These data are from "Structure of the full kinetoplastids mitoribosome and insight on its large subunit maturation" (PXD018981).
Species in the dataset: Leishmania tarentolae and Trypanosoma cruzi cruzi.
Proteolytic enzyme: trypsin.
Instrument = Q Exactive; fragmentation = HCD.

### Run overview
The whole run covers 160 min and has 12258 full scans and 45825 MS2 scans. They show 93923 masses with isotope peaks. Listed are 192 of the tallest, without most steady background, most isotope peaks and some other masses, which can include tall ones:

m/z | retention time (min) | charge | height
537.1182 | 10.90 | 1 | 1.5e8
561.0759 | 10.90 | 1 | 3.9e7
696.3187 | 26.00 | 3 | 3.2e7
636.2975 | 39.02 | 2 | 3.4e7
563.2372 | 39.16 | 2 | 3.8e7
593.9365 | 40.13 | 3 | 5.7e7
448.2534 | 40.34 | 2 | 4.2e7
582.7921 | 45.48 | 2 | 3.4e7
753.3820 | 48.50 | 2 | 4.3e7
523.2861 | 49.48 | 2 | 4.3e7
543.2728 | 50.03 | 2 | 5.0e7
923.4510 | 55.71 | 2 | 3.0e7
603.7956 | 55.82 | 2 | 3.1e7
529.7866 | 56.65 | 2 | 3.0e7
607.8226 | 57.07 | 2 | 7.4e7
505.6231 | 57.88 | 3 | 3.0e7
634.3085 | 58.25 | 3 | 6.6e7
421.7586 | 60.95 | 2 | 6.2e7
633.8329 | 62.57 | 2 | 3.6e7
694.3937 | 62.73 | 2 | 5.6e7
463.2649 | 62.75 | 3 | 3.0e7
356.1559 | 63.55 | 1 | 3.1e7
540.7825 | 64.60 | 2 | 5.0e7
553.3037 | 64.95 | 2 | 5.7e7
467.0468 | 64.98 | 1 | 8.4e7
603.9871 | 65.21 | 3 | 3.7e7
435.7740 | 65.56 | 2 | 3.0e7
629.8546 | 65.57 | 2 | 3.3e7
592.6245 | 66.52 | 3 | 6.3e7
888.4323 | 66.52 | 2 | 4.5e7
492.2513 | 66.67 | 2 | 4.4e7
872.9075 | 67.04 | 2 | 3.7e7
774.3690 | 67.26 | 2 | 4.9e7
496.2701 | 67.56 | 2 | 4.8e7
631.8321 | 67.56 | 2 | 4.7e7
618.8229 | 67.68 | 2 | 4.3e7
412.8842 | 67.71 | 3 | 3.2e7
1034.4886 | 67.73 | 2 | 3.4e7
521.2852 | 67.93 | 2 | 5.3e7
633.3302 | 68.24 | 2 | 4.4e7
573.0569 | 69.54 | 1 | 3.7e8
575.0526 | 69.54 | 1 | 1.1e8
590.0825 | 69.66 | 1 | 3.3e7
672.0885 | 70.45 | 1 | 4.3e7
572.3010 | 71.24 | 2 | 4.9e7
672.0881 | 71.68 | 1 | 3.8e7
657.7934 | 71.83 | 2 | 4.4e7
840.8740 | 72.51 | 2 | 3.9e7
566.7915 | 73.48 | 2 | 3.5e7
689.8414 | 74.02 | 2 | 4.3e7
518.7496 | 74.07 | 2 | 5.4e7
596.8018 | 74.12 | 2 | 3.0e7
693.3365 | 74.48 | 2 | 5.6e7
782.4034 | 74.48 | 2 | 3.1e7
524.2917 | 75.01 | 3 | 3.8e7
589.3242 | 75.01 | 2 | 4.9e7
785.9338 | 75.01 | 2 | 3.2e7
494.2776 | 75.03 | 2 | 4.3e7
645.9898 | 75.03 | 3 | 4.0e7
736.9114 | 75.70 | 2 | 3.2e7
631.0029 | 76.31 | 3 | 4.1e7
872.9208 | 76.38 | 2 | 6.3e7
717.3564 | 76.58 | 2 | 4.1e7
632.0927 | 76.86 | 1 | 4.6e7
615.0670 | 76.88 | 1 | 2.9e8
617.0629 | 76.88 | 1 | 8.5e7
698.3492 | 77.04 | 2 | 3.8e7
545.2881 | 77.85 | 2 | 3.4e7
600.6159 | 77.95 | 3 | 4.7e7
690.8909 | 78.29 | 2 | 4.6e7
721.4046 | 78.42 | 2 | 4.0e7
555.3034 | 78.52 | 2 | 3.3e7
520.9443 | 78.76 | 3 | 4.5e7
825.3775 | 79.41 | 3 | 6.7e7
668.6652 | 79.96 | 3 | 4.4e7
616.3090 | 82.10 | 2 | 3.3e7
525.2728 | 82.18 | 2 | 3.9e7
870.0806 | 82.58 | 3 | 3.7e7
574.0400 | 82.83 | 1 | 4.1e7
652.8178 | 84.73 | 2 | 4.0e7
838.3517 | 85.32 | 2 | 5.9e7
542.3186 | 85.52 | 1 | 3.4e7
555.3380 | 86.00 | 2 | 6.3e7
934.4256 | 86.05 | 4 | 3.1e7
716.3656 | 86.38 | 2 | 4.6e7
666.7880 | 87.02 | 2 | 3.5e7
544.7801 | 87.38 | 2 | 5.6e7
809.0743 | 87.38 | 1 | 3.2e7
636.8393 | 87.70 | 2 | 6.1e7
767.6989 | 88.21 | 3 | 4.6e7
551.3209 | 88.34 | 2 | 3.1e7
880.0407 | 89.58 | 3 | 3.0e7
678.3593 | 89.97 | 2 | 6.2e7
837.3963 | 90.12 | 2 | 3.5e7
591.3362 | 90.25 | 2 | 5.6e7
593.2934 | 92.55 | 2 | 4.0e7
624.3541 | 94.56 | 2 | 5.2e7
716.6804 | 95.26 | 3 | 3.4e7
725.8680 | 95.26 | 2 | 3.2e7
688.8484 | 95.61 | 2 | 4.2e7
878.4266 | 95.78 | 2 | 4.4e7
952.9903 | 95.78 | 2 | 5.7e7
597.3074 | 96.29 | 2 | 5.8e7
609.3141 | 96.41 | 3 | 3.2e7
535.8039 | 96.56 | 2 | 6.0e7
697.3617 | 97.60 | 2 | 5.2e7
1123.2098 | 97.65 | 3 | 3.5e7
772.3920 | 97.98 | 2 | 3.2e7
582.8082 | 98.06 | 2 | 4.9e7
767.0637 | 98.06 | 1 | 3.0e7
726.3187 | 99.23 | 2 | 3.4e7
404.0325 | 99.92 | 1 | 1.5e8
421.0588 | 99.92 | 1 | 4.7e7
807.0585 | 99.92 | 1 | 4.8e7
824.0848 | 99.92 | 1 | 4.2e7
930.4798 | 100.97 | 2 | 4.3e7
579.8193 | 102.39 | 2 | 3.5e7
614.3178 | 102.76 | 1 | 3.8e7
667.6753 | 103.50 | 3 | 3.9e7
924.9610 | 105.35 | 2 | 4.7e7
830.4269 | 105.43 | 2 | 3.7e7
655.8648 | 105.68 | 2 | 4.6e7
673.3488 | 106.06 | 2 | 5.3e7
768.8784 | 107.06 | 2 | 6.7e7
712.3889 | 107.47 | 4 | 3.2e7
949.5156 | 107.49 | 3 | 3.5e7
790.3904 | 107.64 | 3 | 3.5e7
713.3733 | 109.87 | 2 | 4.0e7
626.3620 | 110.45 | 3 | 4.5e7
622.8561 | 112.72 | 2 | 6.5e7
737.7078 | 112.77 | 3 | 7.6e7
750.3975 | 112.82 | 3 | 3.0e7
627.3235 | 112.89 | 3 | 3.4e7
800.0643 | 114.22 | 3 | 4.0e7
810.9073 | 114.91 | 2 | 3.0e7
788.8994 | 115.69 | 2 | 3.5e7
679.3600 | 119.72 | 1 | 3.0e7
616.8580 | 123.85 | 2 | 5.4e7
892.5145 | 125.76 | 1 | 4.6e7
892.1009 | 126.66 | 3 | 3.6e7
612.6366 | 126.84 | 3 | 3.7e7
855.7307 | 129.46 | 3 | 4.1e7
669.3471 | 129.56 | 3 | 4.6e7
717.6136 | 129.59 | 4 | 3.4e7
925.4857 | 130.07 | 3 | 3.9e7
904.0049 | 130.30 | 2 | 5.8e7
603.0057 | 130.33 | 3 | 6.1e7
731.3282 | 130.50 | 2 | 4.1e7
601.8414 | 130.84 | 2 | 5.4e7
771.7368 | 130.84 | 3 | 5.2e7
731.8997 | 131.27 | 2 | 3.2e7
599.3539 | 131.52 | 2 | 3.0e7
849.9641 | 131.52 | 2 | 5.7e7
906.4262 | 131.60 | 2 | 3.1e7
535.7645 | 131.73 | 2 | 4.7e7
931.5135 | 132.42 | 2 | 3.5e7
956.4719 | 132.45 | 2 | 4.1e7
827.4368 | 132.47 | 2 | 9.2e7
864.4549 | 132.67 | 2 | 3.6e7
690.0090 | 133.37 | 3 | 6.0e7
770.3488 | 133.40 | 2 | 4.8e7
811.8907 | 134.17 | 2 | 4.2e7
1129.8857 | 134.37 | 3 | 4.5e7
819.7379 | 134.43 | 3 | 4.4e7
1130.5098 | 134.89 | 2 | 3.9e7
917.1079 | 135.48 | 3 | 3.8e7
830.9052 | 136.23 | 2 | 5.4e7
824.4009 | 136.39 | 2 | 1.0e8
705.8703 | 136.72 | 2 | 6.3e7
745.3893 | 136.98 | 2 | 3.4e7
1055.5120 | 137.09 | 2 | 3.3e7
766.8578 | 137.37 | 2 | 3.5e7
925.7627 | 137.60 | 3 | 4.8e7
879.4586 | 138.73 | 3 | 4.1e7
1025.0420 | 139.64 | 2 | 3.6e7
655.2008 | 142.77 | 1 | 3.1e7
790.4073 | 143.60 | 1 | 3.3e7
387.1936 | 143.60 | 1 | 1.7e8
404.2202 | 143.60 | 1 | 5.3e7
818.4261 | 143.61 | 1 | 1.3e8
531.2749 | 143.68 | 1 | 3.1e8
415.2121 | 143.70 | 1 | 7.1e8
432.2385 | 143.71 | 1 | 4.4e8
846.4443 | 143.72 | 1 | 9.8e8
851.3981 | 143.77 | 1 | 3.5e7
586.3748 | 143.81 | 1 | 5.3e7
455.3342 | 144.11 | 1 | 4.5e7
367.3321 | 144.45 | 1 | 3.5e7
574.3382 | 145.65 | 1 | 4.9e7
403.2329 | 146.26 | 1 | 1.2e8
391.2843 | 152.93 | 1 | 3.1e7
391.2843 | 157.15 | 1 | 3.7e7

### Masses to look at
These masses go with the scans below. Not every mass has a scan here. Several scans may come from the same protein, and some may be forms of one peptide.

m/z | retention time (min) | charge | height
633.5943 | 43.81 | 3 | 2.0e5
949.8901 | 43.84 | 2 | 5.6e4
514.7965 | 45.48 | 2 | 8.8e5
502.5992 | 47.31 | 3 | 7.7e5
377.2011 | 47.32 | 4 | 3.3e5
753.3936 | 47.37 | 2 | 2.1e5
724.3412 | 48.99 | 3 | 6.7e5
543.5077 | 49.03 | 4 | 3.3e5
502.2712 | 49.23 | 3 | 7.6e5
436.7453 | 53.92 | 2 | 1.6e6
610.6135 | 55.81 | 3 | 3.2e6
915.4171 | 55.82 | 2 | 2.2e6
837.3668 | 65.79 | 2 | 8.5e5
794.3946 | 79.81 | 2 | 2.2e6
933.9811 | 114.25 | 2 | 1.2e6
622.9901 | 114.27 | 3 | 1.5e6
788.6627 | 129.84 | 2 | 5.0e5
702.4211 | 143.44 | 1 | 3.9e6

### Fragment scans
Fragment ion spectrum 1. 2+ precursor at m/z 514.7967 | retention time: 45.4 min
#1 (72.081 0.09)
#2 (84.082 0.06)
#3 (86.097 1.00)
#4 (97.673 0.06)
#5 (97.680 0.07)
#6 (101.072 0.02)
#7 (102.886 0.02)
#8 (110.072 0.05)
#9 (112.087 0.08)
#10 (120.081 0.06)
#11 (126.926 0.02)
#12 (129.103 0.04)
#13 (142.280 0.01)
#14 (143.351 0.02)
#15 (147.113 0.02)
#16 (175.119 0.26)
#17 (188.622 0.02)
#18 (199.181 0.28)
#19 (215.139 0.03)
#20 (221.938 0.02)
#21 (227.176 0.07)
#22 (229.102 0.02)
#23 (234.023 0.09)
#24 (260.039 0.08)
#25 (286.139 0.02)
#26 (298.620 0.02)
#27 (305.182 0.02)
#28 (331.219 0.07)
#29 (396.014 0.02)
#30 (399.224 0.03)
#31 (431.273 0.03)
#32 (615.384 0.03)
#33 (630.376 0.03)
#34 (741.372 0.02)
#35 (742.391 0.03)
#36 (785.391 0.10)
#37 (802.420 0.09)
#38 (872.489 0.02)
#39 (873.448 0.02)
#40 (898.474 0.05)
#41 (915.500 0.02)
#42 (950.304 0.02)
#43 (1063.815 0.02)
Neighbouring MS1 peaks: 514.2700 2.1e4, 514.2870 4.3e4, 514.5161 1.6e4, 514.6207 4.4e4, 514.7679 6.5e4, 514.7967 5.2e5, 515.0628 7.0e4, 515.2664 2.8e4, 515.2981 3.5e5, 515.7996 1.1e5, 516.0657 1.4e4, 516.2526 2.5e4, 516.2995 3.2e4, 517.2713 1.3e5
Peptide: ILGDVAERR
ID confidence: near certain
Protein: Uncharacterized protein (LtaPh_1310700, A0A640KGW1)
Peak identities: 175.119 -> y1, 331.219 -> y2, 630.376 -> y5, 802.420 -> y7, 915.500 -> y8, 227.176 -> b2, 399.224 -> b4, 785.391 -> y7-NH3, 898.474 -> y8-NH3, 199.181 -> a2, 286.139 -> LGD internal, 72.081 -> Imm-V, 86.097 -> Imm-L/I, 112.087 -> Imm-R-NH3

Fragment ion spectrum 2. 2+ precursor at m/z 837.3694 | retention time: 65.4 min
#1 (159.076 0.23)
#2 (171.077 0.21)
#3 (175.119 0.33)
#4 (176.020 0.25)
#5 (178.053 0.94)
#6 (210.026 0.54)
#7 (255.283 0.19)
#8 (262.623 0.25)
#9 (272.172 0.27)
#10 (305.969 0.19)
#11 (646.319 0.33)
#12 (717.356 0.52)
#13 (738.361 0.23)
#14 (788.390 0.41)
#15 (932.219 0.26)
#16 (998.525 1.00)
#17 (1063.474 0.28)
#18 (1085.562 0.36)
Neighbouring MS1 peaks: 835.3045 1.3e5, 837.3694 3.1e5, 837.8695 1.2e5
Peptide: ADDDGDSPLAASDTAPR
ID confidence: very likely
Protein: Uncharacterized protein (LtaPh_1310700, A0A640KGW1)
Peak identities: 175.119 -> y1, 272.172 -> y2, 646.319 -> y6, 717.356 -> y7, 788.390 -> y8, 998.525 -> y10, 1085.562 -> y11, 159.076 -> a2

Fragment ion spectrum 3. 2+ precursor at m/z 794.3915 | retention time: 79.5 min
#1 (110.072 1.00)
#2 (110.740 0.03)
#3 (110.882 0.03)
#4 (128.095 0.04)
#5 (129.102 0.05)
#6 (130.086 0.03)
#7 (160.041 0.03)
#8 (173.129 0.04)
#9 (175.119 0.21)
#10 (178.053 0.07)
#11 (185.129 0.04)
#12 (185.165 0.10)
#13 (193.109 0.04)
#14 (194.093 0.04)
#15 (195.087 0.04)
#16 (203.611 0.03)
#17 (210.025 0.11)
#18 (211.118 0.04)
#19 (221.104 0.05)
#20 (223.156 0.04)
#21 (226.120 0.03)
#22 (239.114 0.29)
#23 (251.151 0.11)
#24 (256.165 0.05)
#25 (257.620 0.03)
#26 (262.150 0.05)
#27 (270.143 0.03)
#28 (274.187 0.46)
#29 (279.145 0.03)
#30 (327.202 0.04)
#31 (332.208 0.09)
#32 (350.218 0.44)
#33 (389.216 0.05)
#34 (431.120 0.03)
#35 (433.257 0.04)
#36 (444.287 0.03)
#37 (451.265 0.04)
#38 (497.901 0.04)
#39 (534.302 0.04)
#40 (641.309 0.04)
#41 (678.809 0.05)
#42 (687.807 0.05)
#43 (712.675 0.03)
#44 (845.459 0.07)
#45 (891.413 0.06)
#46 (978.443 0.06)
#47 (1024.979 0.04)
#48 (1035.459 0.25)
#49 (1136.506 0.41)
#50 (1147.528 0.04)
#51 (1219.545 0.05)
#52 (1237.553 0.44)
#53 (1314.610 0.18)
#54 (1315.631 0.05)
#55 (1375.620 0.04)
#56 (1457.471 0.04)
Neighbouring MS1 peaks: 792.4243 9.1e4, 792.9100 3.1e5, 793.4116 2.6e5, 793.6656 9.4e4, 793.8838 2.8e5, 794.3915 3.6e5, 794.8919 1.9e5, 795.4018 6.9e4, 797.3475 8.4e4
Peptide: VLHTTGSSYFTMSR isolated at M+1
ID confidence: very likely
Protein: Uncharacterized protein (LtaPh_1310700, A0A640KGW1)
Peak identities: 175.119 -> y1, 262.150 -> y2, 641.309 -> y5, 891.413 -> y7, 978.443 -> y8, 1035.459 -> y9, 1136.506 -> y10, 1237.553 -> y11, 687.807 -> y12++, 350.218 -> b3, 451.265 -> b4, 1219.545 -> y11-H2O, 678.809 -> y12-H2O++, 332.208 -> b3-H2O, 433.257 -> b4-H2O, 534.302 -> b5-H2O, 185.165 -> a2, 211.118 -> HT-CO internal, 221.104 -> HT-H2O internal, 223.156 -> LH-CO internal, 239.114 -> HT internal, 251.151 -> LH internal, 110.072 -> Imm-H

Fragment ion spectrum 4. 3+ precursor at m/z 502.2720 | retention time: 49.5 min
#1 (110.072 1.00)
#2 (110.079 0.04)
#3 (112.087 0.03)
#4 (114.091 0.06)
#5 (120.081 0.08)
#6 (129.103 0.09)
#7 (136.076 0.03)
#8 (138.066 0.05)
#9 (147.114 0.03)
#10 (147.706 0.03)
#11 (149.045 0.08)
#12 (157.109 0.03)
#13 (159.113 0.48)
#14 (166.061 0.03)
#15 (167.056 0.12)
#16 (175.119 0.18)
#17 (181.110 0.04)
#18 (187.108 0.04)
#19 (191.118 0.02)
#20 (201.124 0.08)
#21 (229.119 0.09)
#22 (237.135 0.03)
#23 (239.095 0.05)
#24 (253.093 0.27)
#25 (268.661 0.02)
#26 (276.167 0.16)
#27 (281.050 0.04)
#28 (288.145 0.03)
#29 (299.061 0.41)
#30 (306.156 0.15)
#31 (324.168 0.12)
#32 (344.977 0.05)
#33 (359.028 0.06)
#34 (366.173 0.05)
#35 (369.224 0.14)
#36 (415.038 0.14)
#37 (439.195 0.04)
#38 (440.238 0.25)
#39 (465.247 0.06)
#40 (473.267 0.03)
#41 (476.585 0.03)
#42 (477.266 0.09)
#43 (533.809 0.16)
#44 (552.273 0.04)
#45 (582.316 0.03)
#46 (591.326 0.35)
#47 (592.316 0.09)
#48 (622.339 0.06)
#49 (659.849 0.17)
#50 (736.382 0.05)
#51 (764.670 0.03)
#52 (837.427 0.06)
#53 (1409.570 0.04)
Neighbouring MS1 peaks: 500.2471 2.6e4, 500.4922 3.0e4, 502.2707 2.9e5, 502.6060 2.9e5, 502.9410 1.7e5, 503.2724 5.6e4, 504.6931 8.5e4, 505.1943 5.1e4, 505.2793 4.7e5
Peptide: SVHDLVTNGGRPPR
ID confidence: very likely
Protein: Uncharacterized protein (LtaPh_1310700, A0A640KGW1)
Peak identities: 175.119 -> y1, 369.224 -> y3, 477.266 -> y9++, 533.809 -> y10++, 591.326 -> y11++, 659.849 -> y12++, 440.238 -> y12+++, 187.108 -> b2, 324.168 -> b3, 439.195 -> b4, 552.273 -> b5, 157.109 -> y1-H2O, 622.339 -> y6-NH3, 736.382 -> y7-NH3, 837.427 -> y8-NH3, 582.316 -> y11-H2O++, 306.156 -> b3-H2O, 159.113 -> a2, 201.124 -> VT internal, 229.119 -> DL internal, 237.135 -> VH internal, 253.093 -> HD internal, 465.247 -> VHDL internal, 110.072 -> Imm-H, 112.087 -> Imm-R-NH3

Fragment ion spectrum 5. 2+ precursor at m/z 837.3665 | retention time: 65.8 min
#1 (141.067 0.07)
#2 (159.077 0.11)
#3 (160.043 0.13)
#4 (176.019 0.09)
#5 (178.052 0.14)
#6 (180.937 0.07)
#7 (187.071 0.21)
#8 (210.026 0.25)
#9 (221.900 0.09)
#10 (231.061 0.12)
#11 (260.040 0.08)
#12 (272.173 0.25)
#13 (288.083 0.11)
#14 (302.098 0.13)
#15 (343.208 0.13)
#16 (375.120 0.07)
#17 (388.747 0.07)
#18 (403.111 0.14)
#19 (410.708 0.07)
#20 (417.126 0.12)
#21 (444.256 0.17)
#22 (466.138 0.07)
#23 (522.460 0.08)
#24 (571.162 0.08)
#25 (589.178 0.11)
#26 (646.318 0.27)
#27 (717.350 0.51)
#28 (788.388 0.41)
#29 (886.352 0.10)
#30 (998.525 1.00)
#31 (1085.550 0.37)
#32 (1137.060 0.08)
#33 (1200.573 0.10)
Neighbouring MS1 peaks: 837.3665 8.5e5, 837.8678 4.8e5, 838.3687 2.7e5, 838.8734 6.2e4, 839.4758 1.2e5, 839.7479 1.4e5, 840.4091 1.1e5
Same precursor as scan 2 and at about the same time. Shared peaks include scan 2's y2, y6, y7, y8, y10 and y11.
Peptide: ADDDGDSPLAASDTAPR
ID confidence: near certain
Protein: Uncharacterized protein (LtaPh_1310700, A0A640KGW1)
Peak identities: 272.173 -> y2, 343.208 -> y3, 444.256 -> y4, 646.318 -> y6, 717.350 -> y7, 788.388 -> y8, 998.525 -> y10, 1085.550 -> y11, 1200.573 -> y12, 187.071 -> b2, 302.098 -> b3, 417.126 -> b4, 589.178 -> b6, 886.352 -> b9, 571.162 -> b6-H2O, 159.077 -> a2, 231.061 -> DD internal, 288.083 -> DDG internal, 403.111 -> DDDG internal

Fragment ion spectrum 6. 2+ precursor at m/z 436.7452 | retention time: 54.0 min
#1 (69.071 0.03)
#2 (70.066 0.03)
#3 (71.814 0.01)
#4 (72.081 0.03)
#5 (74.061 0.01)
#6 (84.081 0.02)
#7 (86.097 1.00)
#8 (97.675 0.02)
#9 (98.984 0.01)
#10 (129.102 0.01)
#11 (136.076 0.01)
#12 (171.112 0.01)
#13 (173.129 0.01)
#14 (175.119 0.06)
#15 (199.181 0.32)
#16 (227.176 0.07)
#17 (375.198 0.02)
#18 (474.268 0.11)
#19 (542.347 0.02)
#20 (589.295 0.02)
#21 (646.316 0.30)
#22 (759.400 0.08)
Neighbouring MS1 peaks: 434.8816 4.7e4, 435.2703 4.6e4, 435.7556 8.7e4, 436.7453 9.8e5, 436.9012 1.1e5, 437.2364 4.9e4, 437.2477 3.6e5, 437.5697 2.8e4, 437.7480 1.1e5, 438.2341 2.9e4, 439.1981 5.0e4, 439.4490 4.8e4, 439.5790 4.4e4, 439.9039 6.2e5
Compared with scan 1, this peptide measures about 156.10 Da lighter. Recurring here: that scan's b2 and y1. Moved by the same mass: that scan's y5 to 474.268 (y4 here), y7 to 646.316 (y6 here), y8 to 759.400 (y7 here).
Peptide: ILGDVAER
ID confidence: near certain
Protein: Uncharacterized protein (LtaPh_1310700, A0A640KGW1)
Peak identities: 175.119 -> y1, 375.198 -> y3, 474.268 -> y4, 589.295 -> y5, 646.316 -> y6, 759.400 -> y7, 227.176 -> b2, 199.181 -> a2, 171.112 -> LG internal, 72.081 -> Imm-V, 86.097 -> Imm-L/I

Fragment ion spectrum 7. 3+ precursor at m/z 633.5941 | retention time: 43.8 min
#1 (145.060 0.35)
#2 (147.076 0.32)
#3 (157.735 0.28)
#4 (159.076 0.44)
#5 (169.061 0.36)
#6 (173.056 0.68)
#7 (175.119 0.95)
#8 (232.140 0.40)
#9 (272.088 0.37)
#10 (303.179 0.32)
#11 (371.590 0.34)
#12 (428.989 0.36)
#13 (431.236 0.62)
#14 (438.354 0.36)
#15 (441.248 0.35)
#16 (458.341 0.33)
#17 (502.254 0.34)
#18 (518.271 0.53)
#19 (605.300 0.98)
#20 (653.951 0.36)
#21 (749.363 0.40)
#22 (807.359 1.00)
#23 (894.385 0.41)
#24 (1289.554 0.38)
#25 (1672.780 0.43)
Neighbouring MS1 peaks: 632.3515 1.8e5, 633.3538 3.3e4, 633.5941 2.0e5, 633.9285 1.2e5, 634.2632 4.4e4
Peptide: DGEGWRGC[Carbamidomethyl]SSSDSSQAGR
ID confidence: near certain
Protein: Uncharacterized protein (LtaPh_1310700, A0A640KGW1)
Peak identities: 175.119 -> y1, 232.140 -> y2, 303.179 -> y3, 431.236 -> y4, 518.271 -> y5, 605.300 -> y6, 807.359 -> y8, 894.385 -> y9, 173.056 -> b2, 145.060 -> a2

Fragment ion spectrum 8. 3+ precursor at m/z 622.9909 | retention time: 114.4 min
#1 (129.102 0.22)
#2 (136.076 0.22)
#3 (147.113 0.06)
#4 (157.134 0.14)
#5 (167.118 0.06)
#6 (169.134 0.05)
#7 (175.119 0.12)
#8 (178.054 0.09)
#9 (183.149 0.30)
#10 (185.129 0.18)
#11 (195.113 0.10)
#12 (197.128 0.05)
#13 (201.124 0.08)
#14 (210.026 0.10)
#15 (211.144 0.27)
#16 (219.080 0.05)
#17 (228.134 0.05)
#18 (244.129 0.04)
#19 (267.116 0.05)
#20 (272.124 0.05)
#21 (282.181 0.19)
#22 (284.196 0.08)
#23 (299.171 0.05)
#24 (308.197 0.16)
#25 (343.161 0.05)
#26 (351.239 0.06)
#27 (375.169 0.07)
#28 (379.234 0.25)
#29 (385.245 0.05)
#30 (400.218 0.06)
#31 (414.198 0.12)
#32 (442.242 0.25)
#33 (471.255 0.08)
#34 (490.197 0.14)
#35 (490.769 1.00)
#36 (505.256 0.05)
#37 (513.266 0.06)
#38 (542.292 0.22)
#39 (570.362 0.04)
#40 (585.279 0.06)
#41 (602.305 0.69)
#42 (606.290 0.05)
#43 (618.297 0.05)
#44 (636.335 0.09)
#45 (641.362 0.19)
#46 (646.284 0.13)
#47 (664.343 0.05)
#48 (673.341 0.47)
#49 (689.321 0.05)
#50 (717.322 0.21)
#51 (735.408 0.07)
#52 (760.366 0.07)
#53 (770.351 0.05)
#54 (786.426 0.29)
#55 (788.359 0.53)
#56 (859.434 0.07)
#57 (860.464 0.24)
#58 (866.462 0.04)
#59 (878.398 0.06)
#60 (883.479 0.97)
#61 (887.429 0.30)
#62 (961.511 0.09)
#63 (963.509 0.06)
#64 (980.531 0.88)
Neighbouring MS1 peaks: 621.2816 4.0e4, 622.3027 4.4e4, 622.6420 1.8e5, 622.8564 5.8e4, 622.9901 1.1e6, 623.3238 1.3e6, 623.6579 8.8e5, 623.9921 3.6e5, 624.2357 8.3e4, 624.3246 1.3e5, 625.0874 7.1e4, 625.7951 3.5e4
Peptide: DMKDGVAAVPPLAPSGWR
ID confidence: near certain
Protein: Uncharacterized protein (LtaPh_1310700, A0A640KGW1)
Peak identities: 175.119 -> y1, 505.256 -> y4, 602.305 -> y5, 673.341 -> y6, 786.426 -> y7, 883.479 -> y8, 442.242 -> y8++, 980.531 -> y9, 490.769 -> y9++, 375.169 -> b3, 490.197 -> b4, 646.284 -> b6, 717.322 -> b7, 788.359 -> b8, 887.429 -> b9, 585.279 -> y5-NH3, 963.509 -> y9-NH3, 770.351 -> b8-H2O, 219.080 -> a2, 760.366 -> a8, 859.434 -> a9, 157.134 -> LA-CO internal, 167.118 -> PP-CO internal, 169.134 -> VP-CO internal, 183.149 -> PL-CO internal, 185.129 -> LA internal, 195.113 -> PP internal, 197.128 -> VP internal, 211.144 -> PL internal, 228.134 -> GVA internal, 244.129 -> KD internal, 272.124 -> DGV internal, 282.181 -> PLA internal, 299.171 -> GVAA internal, 308.197 -> PPL internal, 343.161 -> DGVA internal, 379.234 -> PPLA internal, 400.218 -> KDGV internal

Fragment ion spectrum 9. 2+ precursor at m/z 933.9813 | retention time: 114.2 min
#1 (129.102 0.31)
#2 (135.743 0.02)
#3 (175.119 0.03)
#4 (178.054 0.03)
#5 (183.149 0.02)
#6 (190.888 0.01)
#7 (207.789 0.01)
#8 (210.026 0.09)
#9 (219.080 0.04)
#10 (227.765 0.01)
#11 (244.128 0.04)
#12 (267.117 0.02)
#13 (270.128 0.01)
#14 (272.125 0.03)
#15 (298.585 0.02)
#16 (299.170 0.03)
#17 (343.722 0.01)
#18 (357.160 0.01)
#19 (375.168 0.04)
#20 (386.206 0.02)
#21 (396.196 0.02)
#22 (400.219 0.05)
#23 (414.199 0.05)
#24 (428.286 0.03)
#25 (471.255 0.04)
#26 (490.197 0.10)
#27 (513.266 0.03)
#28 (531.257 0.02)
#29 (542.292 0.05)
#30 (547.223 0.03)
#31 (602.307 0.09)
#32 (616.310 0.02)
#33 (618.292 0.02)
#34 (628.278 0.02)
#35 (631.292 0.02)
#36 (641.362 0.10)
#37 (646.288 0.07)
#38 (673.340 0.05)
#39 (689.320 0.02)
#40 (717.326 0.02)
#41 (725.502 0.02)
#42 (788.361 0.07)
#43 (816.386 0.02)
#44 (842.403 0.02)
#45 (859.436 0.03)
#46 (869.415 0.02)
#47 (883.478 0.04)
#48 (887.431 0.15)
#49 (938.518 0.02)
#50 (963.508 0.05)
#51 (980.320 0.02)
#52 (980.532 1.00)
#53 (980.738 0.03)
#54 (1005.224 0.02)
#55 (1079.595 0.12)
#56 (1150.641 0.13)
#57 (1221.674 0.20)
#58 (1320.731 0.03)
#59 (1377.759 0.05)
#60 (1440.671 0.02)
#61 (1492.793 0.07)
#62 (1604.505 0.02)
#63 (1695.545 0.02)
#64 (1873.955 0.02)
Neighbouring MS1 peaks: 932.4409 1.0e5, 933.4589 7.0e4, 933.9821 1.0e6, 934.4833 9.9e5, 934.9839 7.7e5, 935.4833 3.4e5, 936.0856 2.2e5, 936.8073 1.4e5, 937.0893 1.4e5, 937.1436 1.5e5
The same neutral mass as scan 8, at another charge and at about the same time. Recurring here: that scan's b7, b8, b9, y1, y5, y6, y8 and y9.
Peptide: DMKDGVAAVPPLAPSGWR
ID confidence: near certain
Protein: Uncharacterized protein (LtaPh_1310700, A0A640KGW1)
Peak identities: 175.119 -> y1, 602.307 -> y5, 673.340 -> y6, 883.478 -> y8, 980.532 -> y9, 1079.595 -> y10, 1150.641 -> y11, 1221.674 -> y12, 1320.731 -> y13, 1377.759 -> y14, 1492.793 -> y15, 375.168 -> b3, 490.197 -> b4, 547.223 -> b5, 646.288 -> b6, 717.326 -> b7, 788.361 -> b8, 887.431 -> b9, 963.508 -> y9-NH3, 357.160 -> b3-H2O, 628.278 -> b6-H2O, 869.415 -> b9-H2O, 219.080 -> a2, 618.292 -> a6, 859.436 -> a9, 244.128 -> KD internal, 272.125 -> DGV internal, 299.170 -> GVAA internal, 400.219 -> KDGV internal

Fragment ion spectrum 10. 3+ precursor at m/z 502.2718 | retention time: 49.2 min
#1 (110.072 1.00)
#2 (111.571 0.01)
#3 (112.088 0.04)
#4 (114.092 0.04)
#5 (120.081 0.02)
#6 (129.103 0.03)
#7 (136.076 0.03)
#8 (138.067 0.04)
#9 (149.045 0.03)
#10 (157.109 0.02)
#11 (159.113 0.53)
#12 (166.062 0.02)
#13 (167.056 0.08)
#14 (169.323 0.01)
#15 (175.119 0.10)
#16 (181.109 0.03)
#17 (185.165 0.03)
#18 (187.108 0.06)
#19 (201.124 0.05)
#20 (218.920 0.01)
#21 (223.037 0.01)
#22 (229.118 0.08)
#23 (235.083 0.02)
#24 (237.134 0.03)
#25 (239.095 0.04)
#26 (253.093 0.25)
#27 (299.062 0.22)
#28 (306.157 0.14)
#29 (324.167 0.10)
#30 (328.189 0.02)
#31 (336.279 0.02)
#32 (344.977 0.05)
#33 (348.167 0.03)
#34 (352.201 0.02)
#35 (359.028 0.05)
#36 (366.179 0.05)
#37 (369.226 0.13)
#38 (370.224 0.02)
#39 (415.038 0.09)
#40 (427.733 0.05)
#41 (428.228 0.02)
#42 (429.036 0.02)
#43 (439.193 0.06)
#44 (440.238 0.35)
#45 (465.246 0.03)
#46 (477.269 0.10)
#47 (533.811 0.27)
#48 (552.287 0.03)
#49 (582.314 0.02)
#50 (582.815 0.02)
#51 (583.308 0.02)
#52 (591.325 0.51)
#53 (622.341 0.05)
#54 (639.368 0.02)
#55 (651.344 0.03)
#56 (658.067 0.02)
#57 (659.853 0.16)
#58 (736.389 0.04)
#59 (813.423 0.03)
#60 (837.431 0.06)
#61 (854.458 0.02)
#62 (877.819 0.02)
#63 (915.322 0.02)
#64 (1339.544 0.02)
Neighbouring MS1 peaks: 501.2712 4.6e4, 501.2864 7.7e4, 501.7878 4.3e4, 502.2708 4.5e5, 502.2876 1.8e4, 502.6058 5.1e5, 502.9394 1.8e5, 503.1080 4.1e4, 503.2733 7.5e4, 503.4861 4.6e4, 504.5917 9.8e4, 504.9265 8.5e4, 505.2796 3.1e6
Same precursor as scan 4 and at about the same time. Recurring here: scan 4's b4, y1, y3, y9++, y10++, y11++, y12++ and y12+++.
Peptide: SVHDLVTNGGRPPR
ID confidence: near certain
Protein: Uncharacterized protein (LtaPh_1310700, A0A640KGW1)
Peak identities: 175.119 -> y1, 369.226 -> y3, 639.368 -> y6, 854.458 -> y8, 427.733 -> y8++, 477.269 -> y9++, 533.811 -> y10++, 591.325 -> y11++, 659.853 -> y12++, 440.238 -> y12+++, 187.108 -> b2, 324.167 -> b3, 439.193 -> b4, 651.344 -> b6, 157.109 -> y1-H2O, 352.201 -> y3-NH3, 622.341 -> y6-NH3, 736.389 -> y7-NH3, 837.431 -> y8-NH3, 582.314 -> y11-H2O++, 582.815 -> y11-NH3++, 306.157 -> b3-H2O, 159.113 -> a2, 201.124 -> VT internal, 229.118 -> DL internal, 237.134 -> VH internal, 253.093 -> HD internal, 328.189 -> DLV internal, 366.179 -> HDL internal, 465.246 -> VHDL internal, 110.072 -> Imm-H, 112.088 -> Imm-R-NH3

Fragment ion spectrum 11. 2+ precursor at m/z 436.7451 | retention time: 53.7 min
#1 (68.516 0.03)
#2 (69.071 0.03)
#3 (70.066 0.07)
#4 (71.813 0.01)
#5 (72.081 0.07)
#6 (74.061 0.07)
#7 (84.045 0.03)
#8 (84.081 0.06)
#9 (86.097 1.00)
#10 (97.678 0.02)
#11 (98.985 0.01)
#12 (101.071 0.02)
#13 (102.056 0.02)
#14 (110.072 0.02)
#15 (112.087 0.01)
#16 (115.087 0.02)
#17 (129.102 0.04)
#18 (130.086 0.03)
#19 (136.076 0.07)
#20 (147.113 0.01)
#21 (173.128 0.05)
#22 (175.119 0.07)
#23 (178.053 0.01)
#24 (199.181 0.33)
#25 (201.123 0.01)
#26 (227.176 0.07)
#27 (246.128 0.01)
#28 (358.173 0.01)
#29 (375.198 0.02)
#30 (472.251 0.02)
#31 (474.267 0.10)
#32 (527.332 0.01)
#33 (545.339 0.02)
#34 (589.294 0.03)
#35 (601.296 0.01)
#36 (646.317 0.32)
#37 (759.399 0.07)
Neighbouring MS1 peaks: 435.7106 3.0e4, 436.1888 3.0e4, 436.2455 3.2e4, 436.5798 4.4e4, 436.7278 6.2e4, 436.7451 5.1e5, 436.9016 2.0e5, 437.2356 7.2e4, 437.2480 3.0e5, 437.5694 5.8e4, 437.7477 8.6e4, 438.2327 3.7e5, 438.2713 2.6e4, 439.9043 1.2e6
The same precursor as scan 6 and at about the same time. Recurring here: scan 6's b2, y1, y3, y4, y5, y6 and y7.
Peptide: ILGDVAER
ID confidence: near certain
Protein: Uncharacterized protein (LtaPh_1310700, A0A640KGW1)
Peak identities: 175.119 -> y1, 375.198 -> y3, 474.267 -> y4, 589.294 -> y5, 646.317 -> y6, 759.399 -> y7, 227.176 -> b2, 358.173 -> y3-NH3, 199.181 -> a2, 72.081 -> Imm-V, 84.045 -> Imm-E-H2O, 86.097 -> Imm-L/I, 102.056 -> Imm-E, 112.087 -> Imm-R-NH3

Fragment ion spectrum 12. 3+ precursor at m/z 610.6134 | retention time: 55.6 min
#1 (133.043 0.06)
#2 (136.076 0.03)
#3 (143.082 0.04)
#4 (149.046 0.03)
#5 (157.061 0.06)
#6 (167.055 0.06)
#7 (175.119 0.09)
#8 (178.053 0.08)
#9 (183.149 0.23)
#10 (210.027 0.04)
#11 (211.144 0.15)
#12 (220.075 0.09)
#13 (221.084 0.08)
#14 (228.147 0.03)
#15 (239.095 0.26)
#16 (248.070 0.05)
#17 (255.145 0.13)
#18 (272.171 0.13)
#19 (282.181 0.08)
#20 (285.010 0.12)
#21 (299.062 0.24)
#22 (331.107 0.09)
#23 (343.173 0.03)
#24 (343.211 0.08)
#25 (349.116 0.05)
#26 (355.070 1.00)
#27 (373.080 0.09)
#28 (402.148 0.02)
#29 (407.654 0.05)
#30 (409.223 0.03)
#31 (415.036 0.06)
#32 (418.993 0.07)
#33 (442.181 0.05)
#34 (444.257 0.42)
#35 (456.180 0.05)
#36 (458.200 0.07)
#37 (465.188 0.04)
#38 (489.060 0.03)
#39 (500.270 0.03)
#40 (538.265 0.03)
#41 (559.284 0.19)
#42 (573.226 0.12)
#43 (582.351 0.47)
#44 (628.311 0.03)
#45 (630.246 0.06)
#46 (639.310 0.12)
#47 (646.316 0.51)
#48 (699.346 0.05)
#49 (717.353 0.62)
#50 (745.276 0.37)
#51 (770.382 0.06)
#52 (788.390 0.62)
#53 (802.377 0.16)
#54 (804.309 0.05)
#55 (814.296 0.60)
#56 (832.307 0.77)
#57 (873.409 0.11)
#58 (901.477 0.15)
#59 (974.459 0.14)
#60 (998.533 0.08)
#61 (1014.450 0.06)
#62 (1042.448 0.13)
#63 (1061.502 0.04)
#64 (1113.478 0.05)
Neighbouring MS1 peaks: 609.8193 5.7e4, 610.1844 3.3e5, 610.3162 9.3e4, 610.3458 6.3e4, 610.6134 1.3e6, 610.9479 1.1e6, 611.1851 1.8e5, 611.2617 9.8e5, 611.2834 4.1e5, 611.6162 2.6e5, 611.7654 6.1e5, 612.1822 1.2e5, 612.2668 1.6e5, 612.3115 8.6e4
Compared with scan 2, the neutral mass is about 156.09 Da heavier. The peaks in common include that scan's y1, y2, y6, y7, y8 and y10.
Peptide: RADDDGDSPLAASDTAPR
ID confidence: near certain
Protein: Uncharacterized protein (LtaPh_1310700, A0A640KGW1)
Peak identities: 175.119 -> y1, 272.171 -> y2, 343.211 -> y3, 444.257 -> y4, 559.284 -> y5, 646.316 -> y6, 717.353 -> y7, 788.390 -> y8, 901.477 -> y9, 998.533 -> y10, 228.147 -> b2, 343.173 -> b3, 458.200 -> b4, 573.226 -> b5, 630.246 -> b6, 745.276 -> b7, 832.307 -> b8, 465.188 -> b9++, 1042.448 -> b10, 1113.478 -> b11, 255.145 -> y2-NH3, 628.311 -> y6-H2O, 699.346 -> y7-H2O, 770.382 -> y8-H2O, 814.296 -> b8-H2O, 407.654 -> b8-H2O++, 456.180 -> b9-H2O++, 804.309 -> a8, 1014.450 -> a10, 143.082 -> AA internal, 183.149 -> PL-CO internal, 211.144 -> PL internal, 282.181 -> PLA internal
Probable co-eluting peptide: C[Carbamidomethyl]STAYTEYAR/2 at m/z 611.26, with 248.070 -> b2, 349.116 -> b3, 409.223 -> y3, 538.265 -> y4, 639.310 -> y5, 802.377 -> y6, 873.409 -> y7, 974.459 -> y8

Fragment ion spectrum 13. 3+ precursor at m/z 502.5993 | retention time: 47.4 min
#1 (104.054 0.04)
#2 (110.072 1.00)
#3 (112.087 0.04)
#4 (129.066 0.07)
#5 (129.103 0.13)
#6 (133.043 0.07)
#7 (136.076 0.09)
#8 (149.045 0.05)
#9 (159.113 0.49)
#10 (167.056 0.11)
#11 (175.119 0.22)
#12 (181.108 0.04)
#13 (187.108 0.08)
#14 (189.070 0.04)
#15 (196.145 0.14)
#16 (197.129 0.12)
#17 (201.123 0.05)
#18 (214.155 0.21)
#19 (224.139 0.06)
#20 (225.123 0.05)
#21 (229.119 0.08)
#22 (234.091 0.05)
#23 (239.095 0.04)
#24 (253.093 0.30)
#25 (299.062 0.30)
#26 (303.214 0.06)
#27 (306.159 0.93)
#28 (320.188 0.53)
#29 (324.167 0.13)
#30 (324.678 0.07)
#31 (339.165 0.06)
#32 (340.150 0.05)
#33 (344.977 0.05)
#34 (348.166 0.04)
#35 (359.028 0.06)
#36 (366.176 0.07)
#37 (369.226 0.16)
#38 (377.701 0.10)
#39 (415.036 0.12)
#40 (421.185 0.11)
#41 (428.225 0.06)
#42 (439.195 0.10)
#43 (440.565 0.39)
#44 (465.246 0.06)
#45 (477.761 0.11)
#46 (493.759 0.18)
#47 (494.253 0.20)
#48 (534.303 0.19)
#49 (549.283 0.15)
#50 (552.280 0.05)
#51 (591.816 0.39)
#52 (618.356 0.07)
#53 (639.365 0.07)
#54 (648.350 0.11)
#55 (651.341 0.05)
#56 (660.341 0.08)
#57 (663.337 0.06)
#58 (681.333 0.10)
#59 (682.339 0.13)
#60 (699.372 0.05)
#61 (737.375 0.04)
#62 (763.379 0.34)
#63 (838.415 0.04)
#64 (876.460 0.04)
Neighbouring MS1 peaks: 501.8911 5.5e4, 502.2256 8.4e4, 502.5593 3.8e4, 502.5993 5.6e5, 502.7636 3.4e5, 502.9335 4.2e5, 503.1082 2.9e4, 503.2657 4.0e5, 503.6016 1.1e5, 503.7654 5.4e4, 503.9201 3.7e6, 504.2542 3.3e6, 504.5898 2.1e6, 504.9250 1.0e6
Relative to scan 4, the neutral mass is about 0.98 Da heavier. Shared peaks include that scan's b2, b3, b4, b5, y1 and y3. Shifted by that mass, divided by the ion's charge: scan 4's y9++ to 477.761, y10++ to 534.303, y11++ to 591.816, y12++ to 660.341, y12+++ to 440.565.
Peptide: SVHDLVTN[Deamidated]GGRPPR
ID confidence: near certain
Protein: Uncharacterized protein (LtaPh_1310700, A0A640KGW1)
Peak identities: 175.119 -> y1, 369.226 -> y3, 639.365 -> y6, 320.188 -> y6++, 377.701 -> y7++, 428.225 -> y8++, 477.761 -> y9++, 534.303 -> y10++, 591.816 -> y11++, 660.341 -> y12++, 440.565 -> y12+++, 187.108 -> b2, 324.167 -> b3, 439.195 -> b4, 552.280 -> b5, 651.341 -> b6, 737.375 -> y7-NH3, 838.415 -> y8-NH3, 306.159 -> b3-H2O, 421.185 -> b4-H2O, 159.113 -> a2, 201.123 -> VT internal, 229.119 -> DL internal, 253.093 -> HD internal, 366.176 -> HDL internal, 465.246 -> VHDL internal, 110.072 -> Imm-H, 112.087 -> Imm-R-NH3

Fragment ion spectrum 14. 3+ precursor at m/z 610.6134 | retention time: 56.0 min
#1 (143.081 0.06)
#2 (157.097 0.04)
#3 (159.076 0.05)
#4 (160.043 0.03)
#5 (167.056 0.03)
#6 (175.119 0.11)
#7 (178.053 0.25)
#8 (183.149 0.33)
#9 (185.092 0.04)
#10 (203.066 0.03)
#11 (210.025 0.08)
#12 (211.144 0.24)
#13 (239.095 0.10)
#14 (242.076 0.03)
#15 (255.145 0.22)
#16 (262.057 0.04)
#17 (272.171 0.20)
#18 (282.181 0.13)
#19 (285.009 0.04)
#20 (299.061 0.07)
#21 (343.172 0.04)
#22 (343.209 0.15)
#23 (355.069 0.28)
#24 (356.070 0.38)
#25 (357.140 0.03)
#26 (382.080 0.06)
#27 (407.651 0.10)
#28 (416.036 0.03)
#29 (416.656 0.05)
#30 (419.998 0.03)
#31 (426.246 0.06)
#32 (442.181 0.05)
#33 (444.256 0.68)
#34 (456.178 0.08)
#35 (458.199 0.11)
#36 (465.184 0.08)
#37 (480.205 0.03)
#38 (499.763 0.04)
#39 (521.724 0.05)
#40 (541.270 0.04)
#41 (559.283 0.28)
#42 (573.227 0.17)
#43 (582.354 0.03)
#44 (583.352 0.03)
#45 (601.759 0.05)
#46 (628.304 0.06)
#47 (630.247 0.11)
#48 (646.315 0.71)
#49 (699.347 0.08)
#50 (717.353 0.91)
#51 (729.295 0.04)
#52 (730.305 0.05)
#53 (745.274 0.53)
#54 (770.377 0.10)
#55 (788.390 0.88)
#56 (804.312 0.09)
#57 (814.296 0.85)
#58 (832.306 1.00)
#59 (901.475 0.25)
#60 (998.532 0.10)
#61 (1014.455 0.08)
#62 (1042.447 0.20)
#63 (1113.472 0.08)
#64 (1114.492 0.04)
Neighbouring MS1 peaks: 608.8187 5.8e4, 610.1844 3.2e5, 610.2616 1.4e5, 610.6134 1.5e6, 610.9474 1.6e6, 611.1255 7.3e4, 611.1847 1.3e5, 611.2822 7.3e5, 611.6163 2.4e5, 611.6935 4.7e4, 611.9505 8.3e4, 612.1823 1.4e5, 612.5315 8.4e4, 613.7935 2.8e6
Same precursor as scan 12 and at about the same time. Shared peaks include scan 12's y3, y4, y5, y6, y7, y8, y9 and y10.
Peptide: RADDDGDSPLAASDTAPR
ID confidence: near certain
Protein: Uncharacterized protein (LtaPh_1310700, A0A640KGW1)
Peak identities: 175.119 -> y1, 272.171 -> y2, 343.209 -> y3, 444.256 -> y4, 559.283 -> y5, 646.315 -> y6, 717.353 -> y7, 788.390 -> y8, 901.475 -> y9, 998.532 -> y10, 499.763 -> y10++, 343.172 -> b3, 458.199 -> b4, 573.227 -> b5, 630.247 -> b6, 745.274 -> b7, 832.306 -> b8, 416.656 -> b8++, 465.184 -> b9++, 1042.447 -> b10, 521.724 -> b10++, 1113.472 -> b11, 255.145 -> y2-NH3, 426.246 -> y4-H2O, 541.270 -> y5-H2O, 628.304 -> y6-H2O, 699.347 -> y7-H2O, 770.377 -> y8-H2O, 814.296 -> b8-H2O, 407.651 -> b8-H2O++, 456.178 -> b9-H2O++, 804.312 -> a8, 1014.455 -> a10, 143.081 -> AA internal, 157.097 -> SP-CO internal, 159.076 -> AS internal, 183.149 -> PL-CO internal, 185.092 -> SP internal, 203.066 -> DS internal, 211.144 -> PL internal, 282.181 -> PLA internal, 357.140 -> GDSP internal

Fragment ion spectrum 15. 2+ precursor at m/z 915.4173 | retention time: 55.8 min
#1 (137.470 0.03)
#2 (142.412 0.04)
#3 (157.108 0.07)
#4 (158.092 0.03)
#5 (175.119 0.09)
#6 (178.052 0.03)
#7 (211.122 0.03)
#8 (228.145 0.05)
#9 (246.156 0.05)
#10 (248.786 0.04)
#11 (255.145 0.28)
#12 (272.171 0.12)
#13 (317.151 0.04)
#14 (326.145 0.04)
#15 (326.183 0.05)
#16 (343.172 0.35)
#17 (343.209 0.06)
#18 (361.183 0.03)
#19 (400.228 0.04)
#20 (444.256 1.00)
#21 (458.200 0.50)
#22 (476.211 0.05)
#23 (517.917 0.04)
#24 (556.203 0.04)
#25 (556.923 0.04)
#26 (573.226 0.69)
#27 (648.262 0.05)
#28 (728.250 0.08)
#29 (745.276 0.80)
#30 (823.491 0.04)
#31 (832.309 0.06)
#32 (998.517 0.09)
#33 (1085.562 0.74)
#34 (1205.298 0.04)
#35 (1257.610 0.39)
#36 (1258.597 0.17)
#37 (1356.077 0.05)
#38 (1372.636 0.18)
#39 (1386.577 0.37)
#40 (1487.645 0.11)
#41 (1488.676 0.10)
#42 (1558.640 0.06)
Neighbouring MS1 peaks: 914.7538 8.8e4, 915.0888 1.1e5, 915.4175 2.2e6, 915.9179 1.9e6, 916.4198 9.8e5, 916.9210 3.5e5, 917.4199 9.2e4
The same neutral mass as scan 12, in a different charge state and at about the same time. The peaks in common include scan 12's b4, b5, b7, b8, y1, y2, y3 and y4.
Peptide: RADDDGDSPLAASDTAPR
ID confidence: near certain
Protein: Uncharacterized protein (LtaPh_1310700, A0A640KGW1)
Peak identities: 175.119 -> y1, 272.171 -> y2, 343.209 -> y3, 444.256 -> y4, 1085.562 -> y11, 1257.610 -> y13, 1372.636 -> y14, 228.145 -> b2, 343.172 -> b3, 458.200 -> b4, 573.226 -> b5, 745.276 -> b7, 832.309 -> b8, 1386.577 -> b14, 157.108 -> y1-H2O, 158.092 -> y1-NH3, 255.145 -> y2-NH3, 326.183 -> y3-NH3, 211.122 -> b2-NH3, 326.145 -> b3-NH3, 556.203 -> b5-NH3, 728.250 -> b7-NH3

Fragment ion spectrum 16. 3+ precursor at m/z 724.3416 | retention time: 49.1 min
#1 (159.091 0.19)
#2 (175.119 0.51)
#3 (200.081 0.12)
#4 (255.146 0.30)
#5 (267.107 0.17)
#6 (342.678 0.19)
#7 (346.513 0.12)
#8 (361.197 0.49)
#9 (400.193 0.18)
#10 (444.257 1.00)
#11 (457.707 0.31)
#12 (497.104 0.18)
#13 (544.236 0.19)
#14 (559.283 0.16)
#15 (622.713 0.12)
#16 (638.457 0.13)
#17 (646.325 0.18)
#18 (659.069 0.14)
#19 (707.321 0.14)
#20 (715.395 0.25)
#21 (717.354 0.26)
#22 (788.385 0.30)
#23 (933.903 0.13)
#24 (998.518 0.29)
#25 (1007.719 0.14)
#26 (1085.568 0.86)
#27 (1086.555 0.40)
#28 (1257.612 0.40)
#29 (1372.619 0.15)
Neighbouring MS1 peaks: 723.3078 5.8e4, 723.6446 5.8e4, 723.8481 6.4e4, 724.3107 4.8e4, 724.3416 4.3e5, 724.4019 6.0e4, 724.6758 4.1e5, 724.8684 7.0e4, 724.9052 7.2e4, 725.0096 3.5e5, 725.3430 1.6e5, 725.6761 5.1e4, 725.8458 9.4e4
Against scan 15, this peptide measures about 341.18 Da heavier. Shared peaks include that scan's y1, y4, y11, y13 and y14.
Peptide: AGGRRADDDGDSPLAASDTAPR
ID confidence: near certain
Protein: Uncharacterized protein (LtaPh_1310700, A0A640KGW1)
Peak identities: 175.119 -> y1, 444.257 -> y4, 559.283 -> y5, 646.325 -> y6, 717.354 -> y7, 788.385 -> y8, 998.518 -> y10, 1085.568 -> y11, 1257.612 -> y13, 1372.619 -> y14, 342.678 -> b7++, 400.193 -> b8++, 457.707 -> b9++, 255.146 -> y2-NH3

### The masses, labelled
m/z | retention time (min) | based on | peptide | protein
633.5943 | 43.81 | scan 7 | DGEGWRGC[Carbamidomethyl]SSSDSSQAGR | Uncharacterized protein (A0A640KGW1)
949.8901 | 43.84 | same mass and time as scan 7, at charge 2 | DGEGWRGC[Carbamidomethyl]SSSDSSQAGR | Uncharacterized protein (A0A640KGW1)
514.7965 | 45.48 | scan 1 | ILGDVAERR | Uncharacterized protein (A0A640KGW1)
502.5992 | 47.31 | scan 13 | SVHDLVTN[Deamidated]GGRPPR | Uncharacterized protein (A0A640KGW1)
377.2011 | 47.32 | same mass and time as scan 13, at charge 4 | SVHDLVTN[Deamidated]GGRPPR | Uncharacterized protein (A0A640KGW1)
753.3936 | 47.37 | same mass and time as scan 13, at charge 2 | SVHDLVTN[Deamidated]GGRPPR | Uncharacterized protein (A0A640KGW1)
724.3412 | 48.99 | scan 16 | AGGRRADDDGDSPLAASDTAPR | Uncharacterized protein (A0A640KGW1)
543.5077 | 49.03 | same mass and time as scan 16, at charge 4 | AGGRRADDDGDSPLAASDTAPR | Uncharacterized protein (A0A640KGW1)
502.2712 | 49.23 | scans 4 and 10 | SVHDLVTNGGRPPR | Uncharacterized protein (A0A640KGW1)
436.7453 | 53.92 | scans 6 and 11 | ILGDVAER | Uncharacterized protein (A0A640KGW1)
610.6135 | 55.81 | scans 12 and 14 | RADDDGDSPLAASDTAPR | Uncharacterized protein (A0A640KGW1)
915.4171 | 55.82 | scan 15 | RADDDGDSPLAASDTAPR | Uncharacterized protein (A0A640KGW1)
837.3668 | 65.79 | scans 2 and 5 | ADDDGDSPLAASDTAPR | Uncharacterized protein (A0A640KGW1)
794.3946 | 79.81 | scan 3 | VLHTTGSSYFTMSR isolated at M+1 | Uncharacterized protein (A0A640KGW1)
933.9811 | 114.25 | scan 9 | DMKDGVAAVPPLAPSGWR | Uncharacterized protein (A0A640KGW1)
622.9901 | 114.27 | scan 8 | DMKDGVAAVPPLAPSGWR | Uncharacterized protein (A0A640KGW1)
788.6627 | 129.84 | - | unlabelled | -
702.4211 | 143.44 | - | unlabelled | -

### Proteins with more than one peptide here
- Scans 1, 2, 3, 4, 5, 6, 7, 8, 9, 10, 11, 12, 13, 14, 15 and 16: 9 peptides of Uncharacterized protein (LtaPh_1310700, A0A640KGW1). These scans cover residues 97-123, 216-247, 258-279 and 282-295 of its 616 residues.